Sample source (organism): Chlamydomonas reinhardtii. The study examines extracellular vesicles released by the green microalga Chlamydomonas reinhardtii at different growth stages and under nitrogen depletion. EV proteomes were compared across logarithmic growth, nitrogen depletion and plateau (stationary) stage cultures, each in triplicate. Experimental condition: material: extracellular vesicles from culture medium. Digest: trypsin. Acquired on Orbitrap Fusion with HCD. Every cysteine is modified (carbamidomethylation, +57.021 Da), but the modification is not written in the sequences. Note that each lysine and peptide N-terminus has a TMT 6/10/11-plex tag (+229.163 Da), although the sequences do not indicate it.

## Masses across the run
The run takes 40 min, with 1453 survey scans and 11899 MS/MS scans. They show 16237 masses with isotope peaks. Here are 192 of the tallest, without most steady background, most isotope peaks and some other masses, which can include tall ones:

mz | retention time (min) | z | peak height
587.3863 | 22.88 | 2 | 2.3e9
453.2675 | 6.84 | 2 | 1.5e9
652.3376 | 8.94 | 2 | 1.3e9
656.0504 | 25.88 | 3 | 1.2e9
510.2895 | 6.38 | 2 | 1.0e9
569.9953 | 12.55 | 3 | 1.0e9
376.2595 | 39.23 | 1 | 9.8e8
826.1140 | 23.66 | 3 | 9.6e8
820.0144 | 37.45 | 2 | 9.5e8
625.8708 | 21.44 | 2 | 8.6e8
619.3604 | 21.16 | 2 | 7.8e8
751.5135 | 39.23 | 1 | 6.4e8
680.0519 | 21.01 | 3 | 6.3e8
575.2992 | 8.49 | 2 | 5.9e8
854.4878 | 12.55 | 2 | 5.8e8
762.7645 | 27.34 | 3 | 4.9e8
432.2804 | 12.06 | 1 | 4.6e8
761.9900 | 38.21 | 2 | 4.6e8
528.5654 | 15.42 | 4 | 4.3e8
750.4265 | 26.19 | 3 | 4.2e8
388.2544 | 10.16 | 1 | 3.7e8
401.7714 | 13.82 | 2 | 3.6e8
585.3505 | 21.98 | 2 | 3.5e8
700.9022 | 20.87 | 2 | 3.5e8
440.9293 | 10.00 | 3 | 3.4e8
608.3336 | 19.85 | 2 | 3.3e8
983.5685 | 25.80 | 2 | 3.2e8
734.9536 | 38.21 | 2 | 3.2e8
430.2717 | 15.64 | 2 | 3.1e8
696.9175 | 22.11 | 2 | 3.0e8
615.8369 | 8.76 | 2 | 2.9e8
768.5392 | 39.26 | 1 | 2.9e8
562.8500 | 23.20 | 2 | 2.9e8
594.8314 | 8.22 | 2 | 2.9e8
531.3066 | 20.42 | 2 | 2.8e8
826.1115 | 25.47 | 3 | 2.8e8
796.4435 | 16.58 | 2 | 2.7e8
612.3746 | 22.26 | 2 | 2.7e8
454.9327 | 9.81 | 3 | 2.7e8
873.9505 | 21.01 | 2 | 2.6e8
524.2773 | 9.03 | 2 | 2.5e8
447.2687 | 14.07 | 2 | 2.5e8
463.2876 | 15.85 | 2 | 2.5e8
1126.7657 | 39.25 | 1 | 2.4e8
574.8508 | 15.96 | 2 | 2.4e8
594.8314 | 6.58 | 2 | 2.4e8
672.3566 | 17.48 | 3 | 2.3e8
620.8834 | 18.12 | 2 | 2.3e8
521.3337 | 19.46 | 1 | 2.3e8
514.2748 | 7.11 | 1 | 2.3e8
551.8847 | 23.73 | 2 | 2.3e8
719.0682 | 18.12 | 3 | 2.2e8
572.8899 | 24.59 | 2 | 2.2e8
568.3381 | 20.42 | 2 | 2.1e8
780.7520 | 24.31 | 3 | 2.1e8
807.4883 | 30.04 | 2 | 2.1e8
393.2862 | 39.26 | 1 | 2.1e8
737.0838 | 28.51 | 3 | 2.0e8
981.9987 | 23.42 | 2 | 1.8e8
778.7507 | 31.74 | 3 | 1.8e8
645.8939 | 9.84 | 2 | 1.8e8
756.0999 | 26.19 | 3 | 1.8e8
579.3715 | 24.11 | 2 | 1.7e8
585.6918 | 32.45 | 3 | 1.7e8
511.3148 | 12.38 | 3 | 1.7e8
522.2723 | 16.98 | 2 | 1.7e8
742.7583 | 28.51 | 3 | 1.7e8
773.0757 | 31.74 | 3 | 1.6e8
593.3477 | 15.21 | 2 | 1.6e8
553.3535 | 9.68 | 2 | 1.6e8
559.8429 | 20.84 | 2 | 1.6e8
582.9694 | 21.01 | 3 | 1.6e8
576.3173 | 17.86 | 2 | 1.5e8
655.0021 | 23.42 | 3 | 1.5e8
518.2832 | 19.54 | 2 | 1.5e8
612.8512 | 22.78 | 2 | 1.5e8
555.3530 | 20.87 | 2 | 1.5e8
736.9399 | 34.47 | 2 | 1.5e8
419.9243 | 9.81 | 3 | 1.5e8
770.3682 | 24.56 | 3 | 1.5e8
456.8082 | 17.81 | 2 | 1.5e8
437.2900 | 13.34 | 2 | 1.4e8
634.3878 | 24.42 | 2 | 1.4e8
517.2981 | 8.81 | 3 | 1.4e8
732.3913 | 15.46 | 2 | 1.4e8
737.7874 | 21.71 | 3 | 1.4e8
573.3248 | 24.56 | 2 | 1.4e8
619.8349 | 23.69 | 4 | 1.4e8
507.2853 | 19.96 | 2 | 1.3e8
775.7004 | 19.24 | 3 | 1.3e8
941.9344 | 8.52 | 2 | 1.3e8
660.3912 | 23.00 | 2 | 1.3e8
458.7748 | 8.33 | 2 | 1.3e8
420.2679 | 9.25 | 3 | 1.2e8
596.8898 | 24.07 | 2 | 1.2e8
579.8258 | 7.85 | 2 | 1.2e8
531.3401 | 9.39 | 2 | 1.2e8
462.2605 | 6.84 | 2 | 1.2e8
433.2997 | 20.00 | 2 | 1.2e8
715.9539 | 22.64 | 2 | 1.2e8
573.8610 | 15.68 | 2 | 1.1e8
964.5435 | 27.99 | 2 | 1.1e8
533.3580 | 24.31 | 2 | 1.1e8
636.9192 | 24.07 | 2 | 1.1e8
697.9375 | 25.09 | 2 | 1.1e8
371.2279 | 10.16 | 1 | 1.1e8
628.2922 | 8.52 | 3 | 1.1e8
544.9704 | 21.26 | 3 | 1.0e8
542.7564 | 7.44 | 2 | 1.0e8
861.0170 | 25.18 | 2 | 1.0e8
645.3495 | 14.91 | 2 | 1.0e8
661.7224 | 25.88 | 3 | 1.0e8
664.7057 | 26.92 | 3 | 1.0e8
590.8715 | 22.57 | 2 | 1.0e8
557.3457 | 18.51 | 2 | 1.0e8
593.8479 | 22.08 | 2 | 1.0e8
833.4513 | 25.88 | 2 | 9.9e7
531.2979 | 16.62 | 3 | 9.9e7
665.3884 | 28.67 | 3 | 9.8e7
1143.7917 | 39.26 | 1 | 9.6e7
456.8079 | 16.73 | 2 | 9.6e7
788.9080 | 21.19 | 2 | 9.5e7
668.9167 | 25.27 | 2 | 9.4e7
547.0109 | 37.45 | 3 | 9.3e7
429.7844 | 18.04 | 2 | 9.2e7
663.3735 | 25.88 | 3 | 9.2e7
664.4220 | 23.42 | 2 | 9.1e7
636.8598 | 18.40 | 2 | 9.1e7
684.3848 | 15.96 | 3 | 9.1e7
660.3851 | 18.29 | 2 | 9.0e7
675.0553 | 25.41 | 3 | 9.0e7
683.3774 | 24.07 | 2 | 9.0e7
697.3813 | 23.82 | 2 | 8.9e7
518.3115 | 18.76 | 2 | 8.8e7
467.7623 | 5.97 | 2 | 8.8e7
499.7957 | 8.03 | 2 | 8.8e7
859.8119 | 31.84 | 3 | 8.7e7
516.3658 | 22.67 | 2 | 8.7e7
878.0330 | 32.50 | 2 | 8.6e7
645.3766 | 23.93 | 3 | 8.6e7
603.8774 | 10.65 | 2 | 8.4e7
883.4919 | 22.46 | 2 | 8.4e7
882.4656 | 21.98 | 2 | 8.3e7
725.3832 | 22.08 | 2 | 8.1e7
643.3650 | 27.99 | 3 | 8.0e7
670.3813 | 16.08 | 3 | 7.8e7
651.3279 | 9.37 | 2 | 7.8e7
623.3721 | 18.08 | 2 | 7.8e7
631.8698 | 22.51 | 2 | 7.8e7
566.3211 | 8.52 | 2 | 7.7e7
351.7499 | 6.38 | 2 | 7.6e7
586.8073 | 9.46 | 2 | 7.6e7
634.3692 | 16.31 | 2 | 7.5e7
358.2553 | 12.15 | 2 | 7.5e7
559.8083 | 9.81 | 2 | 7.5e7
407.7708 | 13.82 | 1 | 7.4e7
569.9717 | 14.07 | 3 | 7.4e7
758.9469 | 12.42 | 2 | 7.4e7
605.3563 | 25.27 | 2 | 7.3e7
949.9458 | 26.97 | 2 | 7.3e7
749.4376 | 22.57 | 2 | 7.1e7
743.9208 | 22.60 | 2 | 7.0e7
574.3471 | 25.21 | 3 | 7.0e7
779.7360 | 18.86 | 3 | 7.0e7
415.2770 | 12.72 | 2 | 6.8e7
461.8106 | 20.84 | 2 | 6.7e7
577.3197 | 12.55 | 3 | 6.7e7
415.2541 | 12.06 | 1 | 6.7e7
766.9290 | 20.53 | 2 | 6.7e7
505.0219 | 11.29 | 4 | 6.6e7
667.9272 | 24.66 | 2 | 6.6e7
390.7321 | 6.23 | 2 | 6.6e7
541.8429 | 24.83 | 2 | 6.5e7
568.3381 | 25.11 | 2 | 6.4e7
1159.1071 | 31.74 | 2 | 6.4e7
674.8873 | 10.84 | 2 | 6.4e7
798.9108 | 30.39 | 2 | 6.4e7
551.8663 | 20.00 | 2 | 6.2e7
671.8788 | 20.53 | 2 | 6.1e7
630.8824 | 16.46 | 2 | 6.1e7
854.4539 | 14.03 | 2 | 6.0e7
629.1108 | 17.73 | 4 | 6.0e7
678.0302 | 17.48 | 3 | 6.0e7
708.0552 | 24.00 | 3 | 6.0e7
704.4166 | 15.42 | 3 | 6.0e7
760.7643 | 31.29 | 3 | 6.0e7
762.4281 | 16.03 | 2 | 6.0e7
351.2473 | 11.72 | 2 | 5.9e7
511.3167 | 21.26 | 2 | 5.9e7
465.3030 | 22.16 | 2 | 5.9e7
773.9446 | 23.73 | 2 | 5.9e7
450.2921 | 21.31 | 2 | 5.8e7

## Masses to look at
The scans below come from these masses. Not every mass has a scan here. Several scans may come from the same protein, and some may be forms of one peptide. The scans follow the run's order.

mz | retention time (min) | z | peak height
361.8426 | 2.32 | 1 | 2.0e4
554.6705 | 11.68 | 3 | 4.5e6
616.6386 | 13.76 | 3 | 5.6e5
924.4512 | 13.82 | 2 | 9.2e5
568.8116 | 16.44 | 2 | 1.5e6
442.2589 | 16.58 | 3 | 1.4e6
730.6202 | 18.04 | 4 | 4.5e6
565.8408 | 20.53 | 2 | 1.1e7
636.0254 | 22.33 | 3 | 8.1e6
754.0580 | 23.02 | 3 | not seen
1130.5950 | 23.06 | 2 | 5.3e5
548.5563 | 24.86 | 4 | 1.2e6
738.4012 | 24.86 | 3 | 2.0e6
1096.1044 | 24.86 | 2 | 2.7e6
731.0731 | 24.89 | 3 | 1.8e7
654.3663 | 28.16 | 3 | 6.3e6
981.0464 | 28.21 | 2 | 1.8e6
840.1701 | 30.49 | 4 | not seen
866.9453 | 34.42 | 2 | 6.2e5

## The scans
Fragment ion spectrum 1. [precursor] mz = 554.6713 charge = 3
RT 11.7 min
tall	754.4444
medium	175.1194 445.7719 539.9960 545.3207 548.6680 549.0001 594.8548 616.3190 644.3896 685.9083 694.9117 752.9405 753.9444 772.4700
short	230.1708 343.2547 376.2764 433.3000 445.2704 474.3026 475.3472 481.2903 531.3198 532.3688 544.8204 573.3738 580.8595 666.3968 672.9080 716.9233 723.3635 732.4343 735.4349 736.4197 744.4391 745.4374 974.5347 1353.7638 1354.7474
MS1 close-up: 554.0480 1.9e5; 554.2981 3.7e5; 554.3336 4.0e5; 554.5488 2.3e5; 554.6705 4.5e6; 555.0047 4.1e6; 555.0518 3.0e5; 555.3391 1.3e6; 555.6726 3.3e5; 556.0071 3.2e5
Fragment ions:
175.1194: y1 +R
474.3026: y4 +VTV
573.3738: y5 +V
772.4700: y7 +AQ
974.5347: y9 +SD
666.3968: y10++ +K
445.7719: b4++
481.2903: b5++ +A
545.3207: b6++ +Q
594.8548: b7++ +V
644.3896: b8++ +V
694.9117: b9++ +T
685.9083: b9-H2O++
735.4349: b10-H2O++
548.6680: p-H2O+++
549.0001: p-NH3+++
230.1708: intact tag
Sequence: TKSDAQVVTVR
Confidence: 99%

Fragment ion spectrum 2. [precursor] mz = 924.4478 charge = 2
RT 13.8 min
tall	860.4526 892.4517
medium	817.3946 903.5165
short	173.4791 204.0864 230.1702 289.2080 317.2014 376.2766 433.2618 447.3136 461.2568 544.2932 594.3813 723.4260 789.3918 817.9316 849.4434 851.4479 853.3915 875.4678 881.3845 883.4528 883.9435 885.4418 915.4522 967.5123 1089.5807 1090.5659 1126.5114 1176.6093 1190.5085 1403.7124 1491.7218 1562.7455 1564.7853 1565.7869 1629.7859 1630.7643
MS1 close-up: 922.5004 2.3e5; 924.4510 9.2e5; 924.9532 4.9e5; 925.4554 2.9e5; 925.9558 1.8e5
Fragment ions:
376.2766: y1 +K
447.3136: y2 +A
594.3813: y3 +F
723.4260: y4 +E
967.5123: y6 +PM[Oxidation]
317.2014: b1 +S
461.2568: b3 +GS
881.3845: b7
903.5165: y6-CH4SO
1089.5807: y8-CH4SO
1176.6093: y9-CH4SO
544.2932: b4-CH4SO
817.3946: b7-CH4SO
289.2080: a1
433.2618: a3
853.3915: a7
892.4517: p-CH4SO++
915.4522: p-H2O++
230.1702: intact tag
Sequence: SGSM[Oxidation]SGEPM[Oxidation]EFAK
Confidence: 90%

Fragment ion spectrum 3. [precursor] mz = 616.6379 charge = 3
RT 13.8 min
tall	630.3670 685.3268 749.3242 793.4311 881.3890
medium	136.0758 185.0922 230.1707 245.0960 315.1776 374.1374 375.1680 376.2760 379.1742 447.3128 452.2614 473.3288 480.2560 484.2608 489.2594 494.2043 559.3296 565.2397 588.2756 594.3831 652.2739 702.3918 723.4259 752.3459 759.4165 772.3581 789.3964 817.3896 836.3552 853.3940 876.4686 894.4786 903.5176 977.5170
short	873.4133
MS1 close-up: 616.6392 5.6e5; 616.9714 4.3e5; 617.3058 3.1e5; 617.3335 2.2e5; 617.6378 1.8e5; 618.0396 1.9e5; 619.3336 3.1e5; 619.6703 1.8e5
Same neutral mass as scan 2, at another charge and at about the same time. Recurring here: that scan's b7, y1, y2, y3 and y4.
Fragment ions:
376.2760: y1 +K
447.3128: y2 +A
594.3831: y3 +F
723.4259: y4 +E
484.2608: y6++ +PM[Oxidation]
752.3459: b6
881.3890: b7 +E
903.5176: y6-CH4SO
452.2614: y6-CH4SO++
685.3268: y10-H2O++
817.3896: b7-CH4SO
853.3940: a7
374.1374: internal EPM[Oxidation]
230.1707: intact tag
Sequence: SGSM[Oxidation]SGEPM[Oxidation]EFAK
Confidence: 99%

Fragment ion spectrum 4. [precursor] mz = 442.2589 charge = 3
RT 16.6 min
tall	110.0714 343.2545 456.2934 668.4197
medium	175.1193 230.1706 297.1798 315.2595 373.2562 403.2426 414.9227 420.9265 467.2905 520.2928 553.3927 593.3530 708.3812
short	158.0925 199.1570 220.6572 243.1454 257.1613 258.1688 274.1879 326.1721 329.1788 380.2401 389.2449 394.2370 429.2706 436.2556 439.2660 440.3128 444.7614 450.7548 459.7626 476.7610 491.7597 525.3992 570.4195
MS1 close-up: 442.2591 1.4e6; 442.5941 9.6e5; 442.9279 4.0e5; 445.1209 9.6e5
Fragment ions:
175.1193: y1 +R
274.1879: y2 +V
373.2562: y3 +V
520.2928: y4 +M[Oxidation]
329.1788: y5++ +H
491.7597: y8++ +PLD
343.2545: b1 +L
440.3128: b2 +P
553.3927: b3 +L
668.4197: b4 +D
403.2426: b5++ +H
476.7610: b6++ +M[Oxidation]
158.0925: y1-NH3
257.1613: y2-NH3
456.2934: y4-CH4SO
593.3530: y5-CH4SO
297.1798: y5-CH4SO++
708.3812: y6-CH4SO
459.7626: y8-CH4SO++
394.2370: b5-H2O++
315.2595: a1
525.3992: a3
420.9265: p-CH4SO+++
436.2556: p-H2O+++
326.1721: internal PLD
110.0714: H immonium
230.1706: intact tag
Sequence: LPLDHM[Oxidation]VVR
Confidence: 99%

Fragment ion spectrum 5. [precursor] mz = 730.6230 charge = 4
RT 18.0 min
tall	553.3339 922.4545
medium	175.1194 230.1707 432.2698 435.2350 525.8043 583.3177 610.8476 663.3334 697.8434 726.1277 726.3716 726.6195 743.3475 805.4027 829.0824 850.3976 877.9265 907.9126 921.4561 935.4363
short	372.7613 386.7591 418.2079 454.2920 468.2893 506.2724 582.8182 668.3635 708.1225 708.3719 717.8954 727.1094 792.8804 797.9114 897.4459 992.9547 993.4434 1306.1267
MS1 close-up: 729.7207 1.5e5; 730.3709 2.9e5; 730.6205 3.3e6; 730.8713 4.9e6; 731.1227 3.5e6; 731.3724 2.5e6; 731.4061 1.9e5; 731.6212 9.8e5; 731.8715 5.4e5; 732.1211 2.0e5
Fragment ions:
175.1194: y1 +R
435.2350: y3 +PY
506.2724: y4 +A
432.2698: y5++ +K
553.3339: y7++ +IE
610.8476: y8++ +D
668.3635: y9++ +D
717.8954: y10++ +V
797.9114: y11++ +C
877.9265: y12++ +C
935.4363: y13++ +D
992.9547: y14++ +D
386.7591: b4++
468.2893: b5++ +Y
525.8043: b6++ +D
583.3177: b7++ +D
663.3334: b8++ +C
743.3475: b9++ +C
792.8804: b10++ +V
850.3976: b11++ +D
907.9126: b12++ +D
805.4027: b15+++ +IEK
829.0824: b16+++ +A
418.2079: y3-NH3
726.3716: p-NH3++++
230.1707: intact tag
726.6195: p-NH3++++ 13C
Sequence: KGGAYDDCCVDDIEKAPYR
Confidence: 99%

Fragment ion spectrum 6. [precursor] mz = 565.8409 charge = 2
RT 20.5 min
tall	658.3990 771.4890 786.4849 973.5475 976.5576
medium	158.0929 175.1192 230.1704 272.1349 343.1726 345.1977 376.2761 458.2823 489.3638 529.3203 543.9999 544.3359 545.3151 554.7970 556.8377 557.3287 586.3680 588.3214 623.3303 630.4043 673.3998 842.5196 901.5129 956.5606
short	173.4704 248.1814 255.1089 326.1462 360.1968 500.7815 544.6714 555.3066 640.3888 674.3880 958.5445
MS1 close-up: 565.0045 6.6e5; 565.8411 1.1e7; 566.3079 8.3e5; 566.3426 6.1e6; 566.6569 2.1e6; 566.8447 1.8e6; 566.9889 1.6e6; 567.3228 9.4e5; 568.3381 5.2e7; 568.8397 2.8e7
Fragment ions:
175.1192: y1 +R
360.1968: y3 +AN
586.3680: y5 +LI
673.3998: y6 +S
786.4849: y7 +L
345.1977: b1 +D
458.2823: b2 +L
545.3151: b3 +S
658.3990: b4 +L
771.4890: b5 +I
842.5196: b6 +A
956.5606: b7 +N
158.0929: y1-NH3
272.1349: y2-NH3
343.1726: y3-NH3
640.3888: b4-H2O
630.4043: a4
556.8377: p-H2O++
557.3287: p-NH3++
230.1704: intact tag
Sequence: DLSLIANR
Confidence: 99%

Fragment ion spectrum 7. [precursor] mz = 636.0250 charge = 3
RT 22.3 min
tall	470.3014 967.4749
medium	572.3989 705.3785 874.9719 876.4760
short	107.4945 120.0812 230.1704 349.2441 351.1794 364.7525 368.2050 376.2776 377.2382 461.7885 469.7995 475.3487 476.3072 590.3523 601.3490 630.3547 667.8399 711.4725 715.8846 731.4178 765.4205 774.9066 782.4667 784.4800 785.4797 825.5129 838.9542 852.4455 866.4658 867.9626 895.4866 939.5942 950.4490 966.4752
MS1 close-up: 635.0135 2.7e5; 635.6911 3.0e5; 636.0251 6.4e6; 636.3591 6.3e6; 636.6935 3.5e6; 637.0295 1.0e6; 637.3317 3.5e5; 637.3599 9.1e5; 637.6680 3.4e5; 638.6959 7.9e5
Fragment ions:
376.2776: y1 +K
475.3487: y2 +V
572.3989: y3 +P
364.7525: y4++ +R
939.5942: y6 +PN
470.3014: y6++
601.3490: y8++ +FD
715.8846: y10++ +ND
765.4205: y11++ +V
377.2382: b1 +F
476.3072: b2 +V
590.3523: b3 +N
705.3785: b4 +D
852.4455: b5 +F
967.4749: b6 +D
667.8399: b9++ +PNR
711.4725: y4-NH3
825.5129: y5-NH3
461.7885: y6-NH3++
950.4490: b6-NH3
349.2441: a1
630.3547: p-NH3+++
368.2050: internal PNR
120.0812: F immonium
230.1704: intact tag
Sequence: FVNDFDPNRPVK
Confidence: 99%

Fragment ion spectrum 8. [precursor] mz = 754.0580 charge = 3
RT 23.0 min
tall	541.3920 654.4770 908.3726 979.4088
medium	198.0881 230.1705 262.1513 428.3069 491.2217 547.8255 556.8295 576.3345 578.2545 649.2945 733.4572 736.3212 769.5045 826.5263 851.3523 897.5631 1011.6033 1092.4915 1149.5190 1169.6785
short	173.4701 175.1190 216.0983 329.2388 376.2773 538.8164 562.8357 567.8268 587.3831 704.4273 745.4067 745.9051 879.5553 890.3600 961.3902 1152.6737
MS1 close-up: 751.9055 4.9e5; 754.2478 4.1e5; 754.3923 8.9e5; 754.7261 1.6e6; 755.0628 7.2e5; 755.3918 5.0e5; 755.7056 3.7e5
Fragment ions:
175.1190: y1 +R
262.1513: y2 +S
491.2217: y5 +GGD
578.2545: y6 +S
649.2945: y7 +A
736.3212: y8 +S
851.3523: y9 +D
908.3726: y10 +G
979.4088: y11 +A
1092.4915: y12 +L
1149.5190: y13 +G
329.2388: b1 +V
428.3069: b2 +V
541.3920: b3 +I
654.4770: b4 +L
890.3600: y10-H2O
961.3902: y11-H2O
879.5553: b7-NH3
198.0881: internal NT-H2O
216.0983: internal NT
230.1705: intact tag
Sequence: VVILNGANTGLAGDSASGGDSR
Confidence: 90%

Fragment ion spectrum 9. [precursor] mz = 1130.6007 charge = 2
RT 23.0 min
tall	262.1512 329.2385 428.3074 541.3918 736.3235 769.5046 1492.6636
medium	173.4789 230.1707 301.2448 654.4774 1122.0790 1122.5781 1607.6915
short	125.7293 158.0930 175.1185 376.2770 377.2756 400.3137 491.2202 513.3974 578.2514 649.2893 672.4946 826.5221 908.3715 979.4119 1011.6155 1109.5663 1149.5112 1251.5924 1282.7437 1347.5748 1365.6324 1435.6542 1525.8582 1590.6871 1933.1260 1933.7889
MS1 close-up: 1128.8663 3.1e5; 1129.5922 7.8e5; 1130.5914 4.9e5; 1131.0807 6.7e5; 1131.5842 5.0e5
The same neutral mass as scan 8, in a different charge state and at about the same time. Shared peaks include that scan's y2, y5, y6, y7, y8, y10, y11 and y13.
Fragment ions:
175.1185: y1 +R
262.1512: y2 +S
491.2202: y5 +GGD
578.2514: y6 +S
649.2893: y7 +A
736.3235: y8 +S
908.3715: y10 +GD
979.4119: y11 +A
1149.5112: y13 +GL
1435.6542: y16 +ANT
1492.6636: y17 +G
329.2385: b1 +V
428.3074: b2 +V
541.3918: b3 +I
654.4774: b4 +L
158.0930: y1-NH3
1347.5748: y15-NH3
301.2448: a1
400.3137: a2
513.3974: a3
1122.0790: p-NH3++
230.1707: intact tag
1122.5781: p-NH3++ 13C
Sequence: VVILNGANTGLAGDSASGGDSR
Confidence: 90%

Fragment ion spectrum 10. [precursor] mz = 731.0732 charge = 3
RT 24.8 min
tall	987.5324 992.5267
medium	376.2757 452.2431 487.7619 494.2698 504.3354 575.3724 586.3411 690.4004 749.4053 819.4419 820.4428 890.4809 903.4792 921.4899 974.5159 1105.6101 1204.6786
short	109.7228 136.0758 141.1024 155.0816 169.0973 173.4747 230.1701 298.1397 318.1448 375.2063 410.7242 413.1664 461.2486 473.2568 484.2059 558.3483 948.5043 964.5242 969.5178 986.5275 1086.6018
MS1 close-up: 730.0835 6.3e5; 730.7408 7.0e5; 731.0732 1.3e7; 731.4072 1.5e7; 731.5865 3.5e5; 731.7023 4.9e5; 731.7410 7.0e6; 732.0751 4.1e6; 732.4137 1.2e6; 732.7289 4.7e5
Fragment ions:
376.2757: y1 +K
504.3354: y2 +Q
575.3724: y3 +A
690.4004: y4 +D
819.4419: y5 +E
890.4809: y6 +A
987.5324: y7 +P
494.2698: y7++
1086.6018: y8 +V
473.2568: b2 +DQ
586.3411: b3 +I
749.4053: b4 +Y
820.4428: b5 +A
921.4899: b6 +T
992.5267: b7 +A
1105.6101: b8 +I
1204.6786: b9 +V
969.5178: y7-H2O
903.4792: b6-H2O
974.5159: b7-H2O
558.3483: a3
141.1024: internal PA-CO
169.0973: internal PA
298.1397: internal PAE
413.1664: internal PAED
484.2059: internal PAEDA
136.0758: Y immonium
230.1701: intact tag
Sequence: DQIYATAIVPAEDAQK
Confidence: 99%

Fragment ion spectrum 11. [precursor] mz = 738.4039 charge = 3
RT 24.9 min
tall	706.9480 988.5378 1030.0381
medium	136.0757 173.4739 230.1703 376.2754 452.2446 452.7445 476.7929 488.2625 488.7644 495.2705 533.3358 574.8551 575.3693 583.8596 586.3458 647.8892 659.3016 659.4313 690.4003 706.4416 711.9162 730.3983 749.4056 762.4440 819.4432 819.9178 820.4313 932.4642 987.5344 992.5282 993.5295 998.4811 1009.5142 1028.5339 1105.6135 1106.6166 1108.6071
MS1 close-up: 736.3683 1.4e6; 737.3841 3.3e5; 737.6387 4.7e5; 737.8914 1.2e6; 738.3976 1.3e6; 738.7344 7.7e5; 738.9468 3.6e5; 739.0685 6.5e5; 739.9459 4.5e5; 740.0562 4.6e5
Relative to scan 10, this peptide measures about 21.99 Da heavier. The peaks in common include scan 10's b3, b4, b7, b8, y1, y3 and y4. Shifted by that mass: that scan's y7 to 1009.5142.
Fragment ions:
376.2754: y1 +K
575.3693: y3 +AQ
690.4003: y4 +D
1009.5142: y7 +PAE[Cation:Na]
586.3458: b3 +DQI
749.4056: b4 +Y
992.5282: b7 +ATA
1105.6135: b8 +I
136.0757: Y immonium
230.1703: intact tag
993.5295: b7 13C
1106.6166: b8 13C
Sequence: DQIYATAIVPAEDAQK, carrying a sodium ion in place of a proton (+21.982 Da) at an undetermined site
Confidence: 90%

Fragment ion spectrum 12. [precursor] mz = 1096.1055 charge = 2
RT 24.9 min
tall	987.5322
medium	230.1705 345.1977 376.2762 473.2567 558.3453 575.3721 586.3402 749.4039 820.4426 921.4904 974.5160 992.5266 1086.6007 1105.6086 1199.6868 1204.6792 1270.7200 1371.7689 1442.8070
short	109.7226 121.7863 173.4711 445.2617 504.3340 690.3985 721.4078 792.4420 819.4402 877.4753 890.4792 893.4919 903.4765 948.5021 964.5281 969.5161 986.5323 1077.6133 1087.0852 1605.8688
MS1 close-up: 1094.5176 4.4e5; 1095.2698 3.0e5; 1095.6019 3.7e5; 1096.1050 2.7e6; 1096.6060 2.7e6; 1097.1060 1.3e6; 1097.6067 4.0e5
Same neutral mass as scan 10, in a different charge state and at about the same time. Recurring here: that scan's y1, y2, y3, y4, y5, y6, y7 and y8.
Fragment ions:
376.2762: y1 +K
504.3340: y2 +Q
575.3721: y3 +A
690.3985: y4 +D
819.4402: y5 +E
890.4792: y6 +A
987.5322: y7 +P
1086.6007: y8 +V
1199.6868: y9 +I
1270.7200: y10 +A
1371.7689: y11 +T
1442.8070: y12 +A
1605.8688: y13 +Y
345.1977: b1 +D
473.2567: b2 +Q
586.3402: b3 +I
749.4039: b4 +Y
820.4426: b5 +A
921.4904: b6 +T
992.5266: b7 +A
1105.6086: b8 +I
1204.6792: b9 +V
969.5161: y7-H2O
903.4765: b6-H2O
974.5160: b7-H2O
445.2617: a2
558.3453: a3
721.4078: a4
792.4420: a5
893.4919: a6
964.5281: a7
1077.6133: a8
230.1705: intact tag
Sequence: DQIYATAIVPAEDAQK
Confidence: 99%

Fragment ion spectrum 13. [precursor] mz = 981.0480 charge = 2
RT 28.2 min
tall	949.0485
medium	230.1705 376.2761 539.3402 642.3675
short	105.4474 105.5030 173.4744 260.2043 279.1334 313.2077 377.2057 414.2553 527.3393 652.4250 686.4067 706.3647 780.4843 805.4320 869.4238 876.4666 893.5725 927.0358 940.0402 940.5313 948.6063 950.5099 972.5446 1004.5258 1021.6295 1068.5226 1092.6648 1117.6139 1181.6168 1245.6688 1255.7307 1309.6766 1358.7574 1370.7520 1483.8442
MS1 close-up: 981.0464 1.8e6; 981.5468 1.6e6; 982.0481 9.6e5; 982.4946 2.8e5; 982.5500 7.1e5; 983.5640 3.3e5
Fragment ions:
376.2761: y1 +K
539.3402: y2 +Y
652.4250: y3 +I
780.4843: y4 +Q
893.5725: y5 +I
1021.6295: y6 +Q
1092.6648: y7 +A
1255.7307: y8 +Y
1370.7520: y9 +D
1483.8442: y10 +L
377.2057: b1 +M[Oxidation]
706.3647: b4 +TLD
869.4238: b5 +Y
1068.5226: b7 +AQ
1181.6168: b8 +I
1309.6766: b9 +Q
414.2553: b2-CH4SO
527.3393: b3-CH4SO
642.3675: b4-CH4SO
805.4320: b5-CH4SO
876.4666: b6-CH4SO
1004.5258: b7-CH4SO
1117.6139: b8-CH4SO
1245.6688: b9-CH4SO
1358.7574: b10-CH4SO
949.0485: p-CH4SO++
972.5446: p-NH3++
230.1705: intact tag
Sequence: M[Oxidation]TLDYAQIQIYK
Confidence: 99%

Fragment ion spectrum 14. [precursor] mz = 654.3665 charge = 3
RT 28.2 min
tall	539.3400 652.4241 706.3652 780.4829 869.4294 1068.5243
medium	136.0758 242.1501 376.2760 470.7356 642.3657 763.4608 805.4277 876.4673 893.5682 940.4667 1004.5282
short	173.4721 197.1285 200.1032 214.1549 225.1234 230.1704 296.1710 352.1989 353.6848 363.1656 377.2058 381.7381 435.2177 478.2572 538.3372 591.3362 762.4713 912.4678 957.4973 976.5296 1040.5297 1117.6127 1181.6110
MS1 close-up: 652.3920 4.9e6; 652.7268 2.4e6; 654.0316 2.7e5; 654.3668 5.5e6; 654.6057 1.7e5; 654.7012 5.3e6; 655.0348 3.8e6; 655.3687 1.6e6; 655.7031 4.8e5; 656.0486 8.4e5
Same neutral mass as scan 13, in a different charge state and at about the same time. Recurring here: scan 13's b5, b7, b8, y1, y2, y3, y4 and y5.
Fragment ions:
376.2760: y1 +K
539.3400: y2 +Y
652.4241: y3 +I
780.4829: y4 +Q
893.5682: y5 +I
377.2058: b1 +M[Oxidation]
478.2572: b2 +T
591.3362: b3 +L
706.3652: b4 +D
869.4294: b5 +Y
940.4667: b6 +A
1068.5243: b7 +Q
1181.6110: b8 +I
762.4713: y4-H2O
763.4608: y4-NH3
642.3657: b4-CH4SO
805.4277: b5-CH4SO
876.4673: b6-CH4SO
1004.5282: b7-CH4SO
1117.6127: b8-CH4SO
912.4678: a6
1040.5297: a7
200.1032: internal AQ
214.1549: internal QI-CO
242.1501: internal QI
363.1656: internal YAQ
136.0758: Y immonium
230.1704: intact tag
Sequence: M[Oxidation]TLDYAQIQIYK
Confidence: 99%

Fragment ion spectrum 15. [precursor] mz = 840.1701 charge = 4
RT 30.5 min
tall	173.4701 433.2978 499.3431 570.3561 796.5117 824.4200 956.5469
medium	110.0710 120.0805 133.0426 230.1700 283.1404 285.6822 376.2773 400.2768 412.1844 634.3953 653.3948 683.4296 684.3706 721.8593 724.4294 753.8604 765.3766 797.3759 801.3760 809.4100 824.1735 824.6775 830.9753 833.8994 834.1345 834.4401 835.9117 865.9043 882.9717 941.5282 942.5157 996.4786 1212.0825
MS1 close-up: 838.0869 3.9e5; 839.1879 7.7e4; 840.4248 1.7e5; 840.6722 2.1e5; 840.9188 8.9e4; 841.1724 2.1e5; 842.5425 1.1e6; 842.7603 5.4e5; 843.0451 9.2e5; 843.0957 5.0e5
Fragment ions:
376.2773: y1 +K
433.2978: y2 +G
570.3561: y3 +H
285.6822: y3++
753.8604: y11++
797.3759: y12++ +S
865.9043: y13++ +H
801.3760: y19+++
400.2768: b2 +GL
499.3431: b3 +V
683.4296: b5 +PS
796.5117: b6 +L
956.5469: b7 +C
882.9717: b14++
1212.0825: b20++
653.3948: y4-CH4SO
724.4294: y5-CH4SO
721.8593: y11-CH4SO++
765.3766: y12-CH4SO++
833.8994: y13-CH4SO++
824.1735: p-CH4SO++++
835.9117: p-NH3++++
283.1404: internal PAN
412.1844: internal PANE
110.0710: H immonium
120.0805: F immonium
133.0426: C(cam) immonium
230.1700: intact tag
824.4200: p-CH4SO++++ 13C
824.6775: p-CH4SO++++ 13C2
Sequence: GLVPSLCPANEFLHSPNACEFAM[Oxidation]HGK
Confidence: 90%

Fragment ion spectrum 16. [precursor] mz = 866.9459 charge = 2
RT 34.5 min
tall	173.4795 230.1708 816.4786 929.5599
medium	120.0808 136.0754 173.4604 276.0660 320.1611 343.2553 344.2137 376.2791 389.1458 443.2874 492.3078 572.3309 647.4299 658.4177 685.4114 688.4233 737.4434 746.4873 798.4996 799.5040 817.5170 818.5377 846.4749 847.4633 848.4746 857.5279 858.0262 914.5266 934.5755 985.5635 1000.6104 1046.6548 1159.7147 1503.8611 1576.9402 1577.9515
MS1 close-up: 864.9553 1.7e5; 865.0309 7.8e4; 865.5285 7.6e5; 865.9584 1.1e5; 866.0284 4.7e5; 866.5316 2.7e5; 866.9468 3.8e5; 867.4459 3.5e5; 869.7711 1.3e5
Fragment ions: -
Sequence: unknown

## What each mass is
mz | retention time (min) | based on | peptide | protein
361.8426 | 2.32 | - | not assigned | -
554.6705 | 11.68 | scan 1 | TKSDAQVVTVR | Pherophorin domain-containing protein (A0A2K3DW03)
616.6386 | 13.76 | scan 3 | SGSM[Oxidation]SGEPM[Oxidation]EFAK | VWFA domain-containing protein (A0A2K3DGS4)
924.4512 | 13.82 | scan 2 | SGSM[Oxidation]SGEPM[Oxidation]EFAK | VWFA domain-containing protein (A0A2K3DGS4)
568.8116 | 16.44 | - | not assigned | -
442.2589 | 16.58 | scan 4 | LPLDHM[Oxidation]VVR | Pherophorin domain-containing protein (A0A2K3DW03)
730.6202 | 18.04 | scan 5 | KGGAYDDCCVDDIEKAPYR | Pherophorin domain-containing protein (A0A2K3DW03)
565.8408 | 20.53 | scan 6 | DLSLIANR | Galactose oxidase-like Early set domain-containing protein (A0A2K3CR29)
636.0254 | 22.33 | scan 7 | FVNDFDPNRPVK | Pherophorin domain-containing protein (A0A2K3DW03)
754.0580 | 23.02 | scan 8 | VVILNGANTGLAGDSASGGDSR | Galactose oxidase-like Early set domain-containing protein (A0A2K3CR29)
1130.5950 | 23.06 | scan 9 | VVILNGANTGLAGDSASGGDSR | Galactose oxidase-like Early set domain-containing protein (A0A2K3CR29)
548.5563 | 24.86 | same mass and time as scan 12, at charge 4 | DQIYATAIVPAEDAQK | VWFA domain-containing protein (A0A2K3DGS4)
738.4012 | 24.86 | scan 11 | DQIYATAIVPAEDAQK with a sodium ion in place of a proton (+21.982 Da); the site is not settled | VWFA domain-containing protein (A0A2K3DGS4)
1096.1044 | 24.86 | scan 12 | DQIYATAIVPAEDAQK | VWFA domain-containing protein (A0A2K3DGS4)
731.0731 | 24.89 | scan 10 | DQIYATAIVPAEDAQK | VWFA domain-containing protein (A0A2K3DGS4)
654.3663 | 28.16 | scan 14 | M[Oxidation]TLDYAQIQIYK | Pherophorin domain-containing protein (A0A2K3DW03)
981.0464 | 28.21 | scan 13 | M[Oxidation]TLDYAQIQIYK | Pherophorin domain-containing protein (A0A2K3DW03)
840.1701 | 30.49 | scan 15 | GLVPSLCPANEFLHSPNACEFAM[Oxidation]HGK | Pherophorin domain-containing protein (A0A2K3DW03)
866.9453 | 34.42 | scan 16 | not assigned | -

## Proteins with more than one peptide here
- Scans 1, 4, 5, 7, 13, 14 and 15: 6 peptides of Pherophorin domain-containing protein (CHLRE_03g155300v5, A0A2K3DW03). These scans cover residues 102-121, 372-397, 411-429, 469-480 and 516-527 of its 756 residues.
- Scans 2, 3, 10, 11 and 12: 2 peptides of VWFA domain-containing protein (CHLRE_08g364300v5, A0A2K3DGS4). These scans cover residues 125-140 and 333-345 of its 770 residues.
- Scans 6, 8 and 9: 2 peptides of Galactose oxidase-like Early set domain-containing protein (CHLRE_17g732350v5, A0A2K3CR29). These scans cover residues 821-828 and 872-893 of its 1109 residues.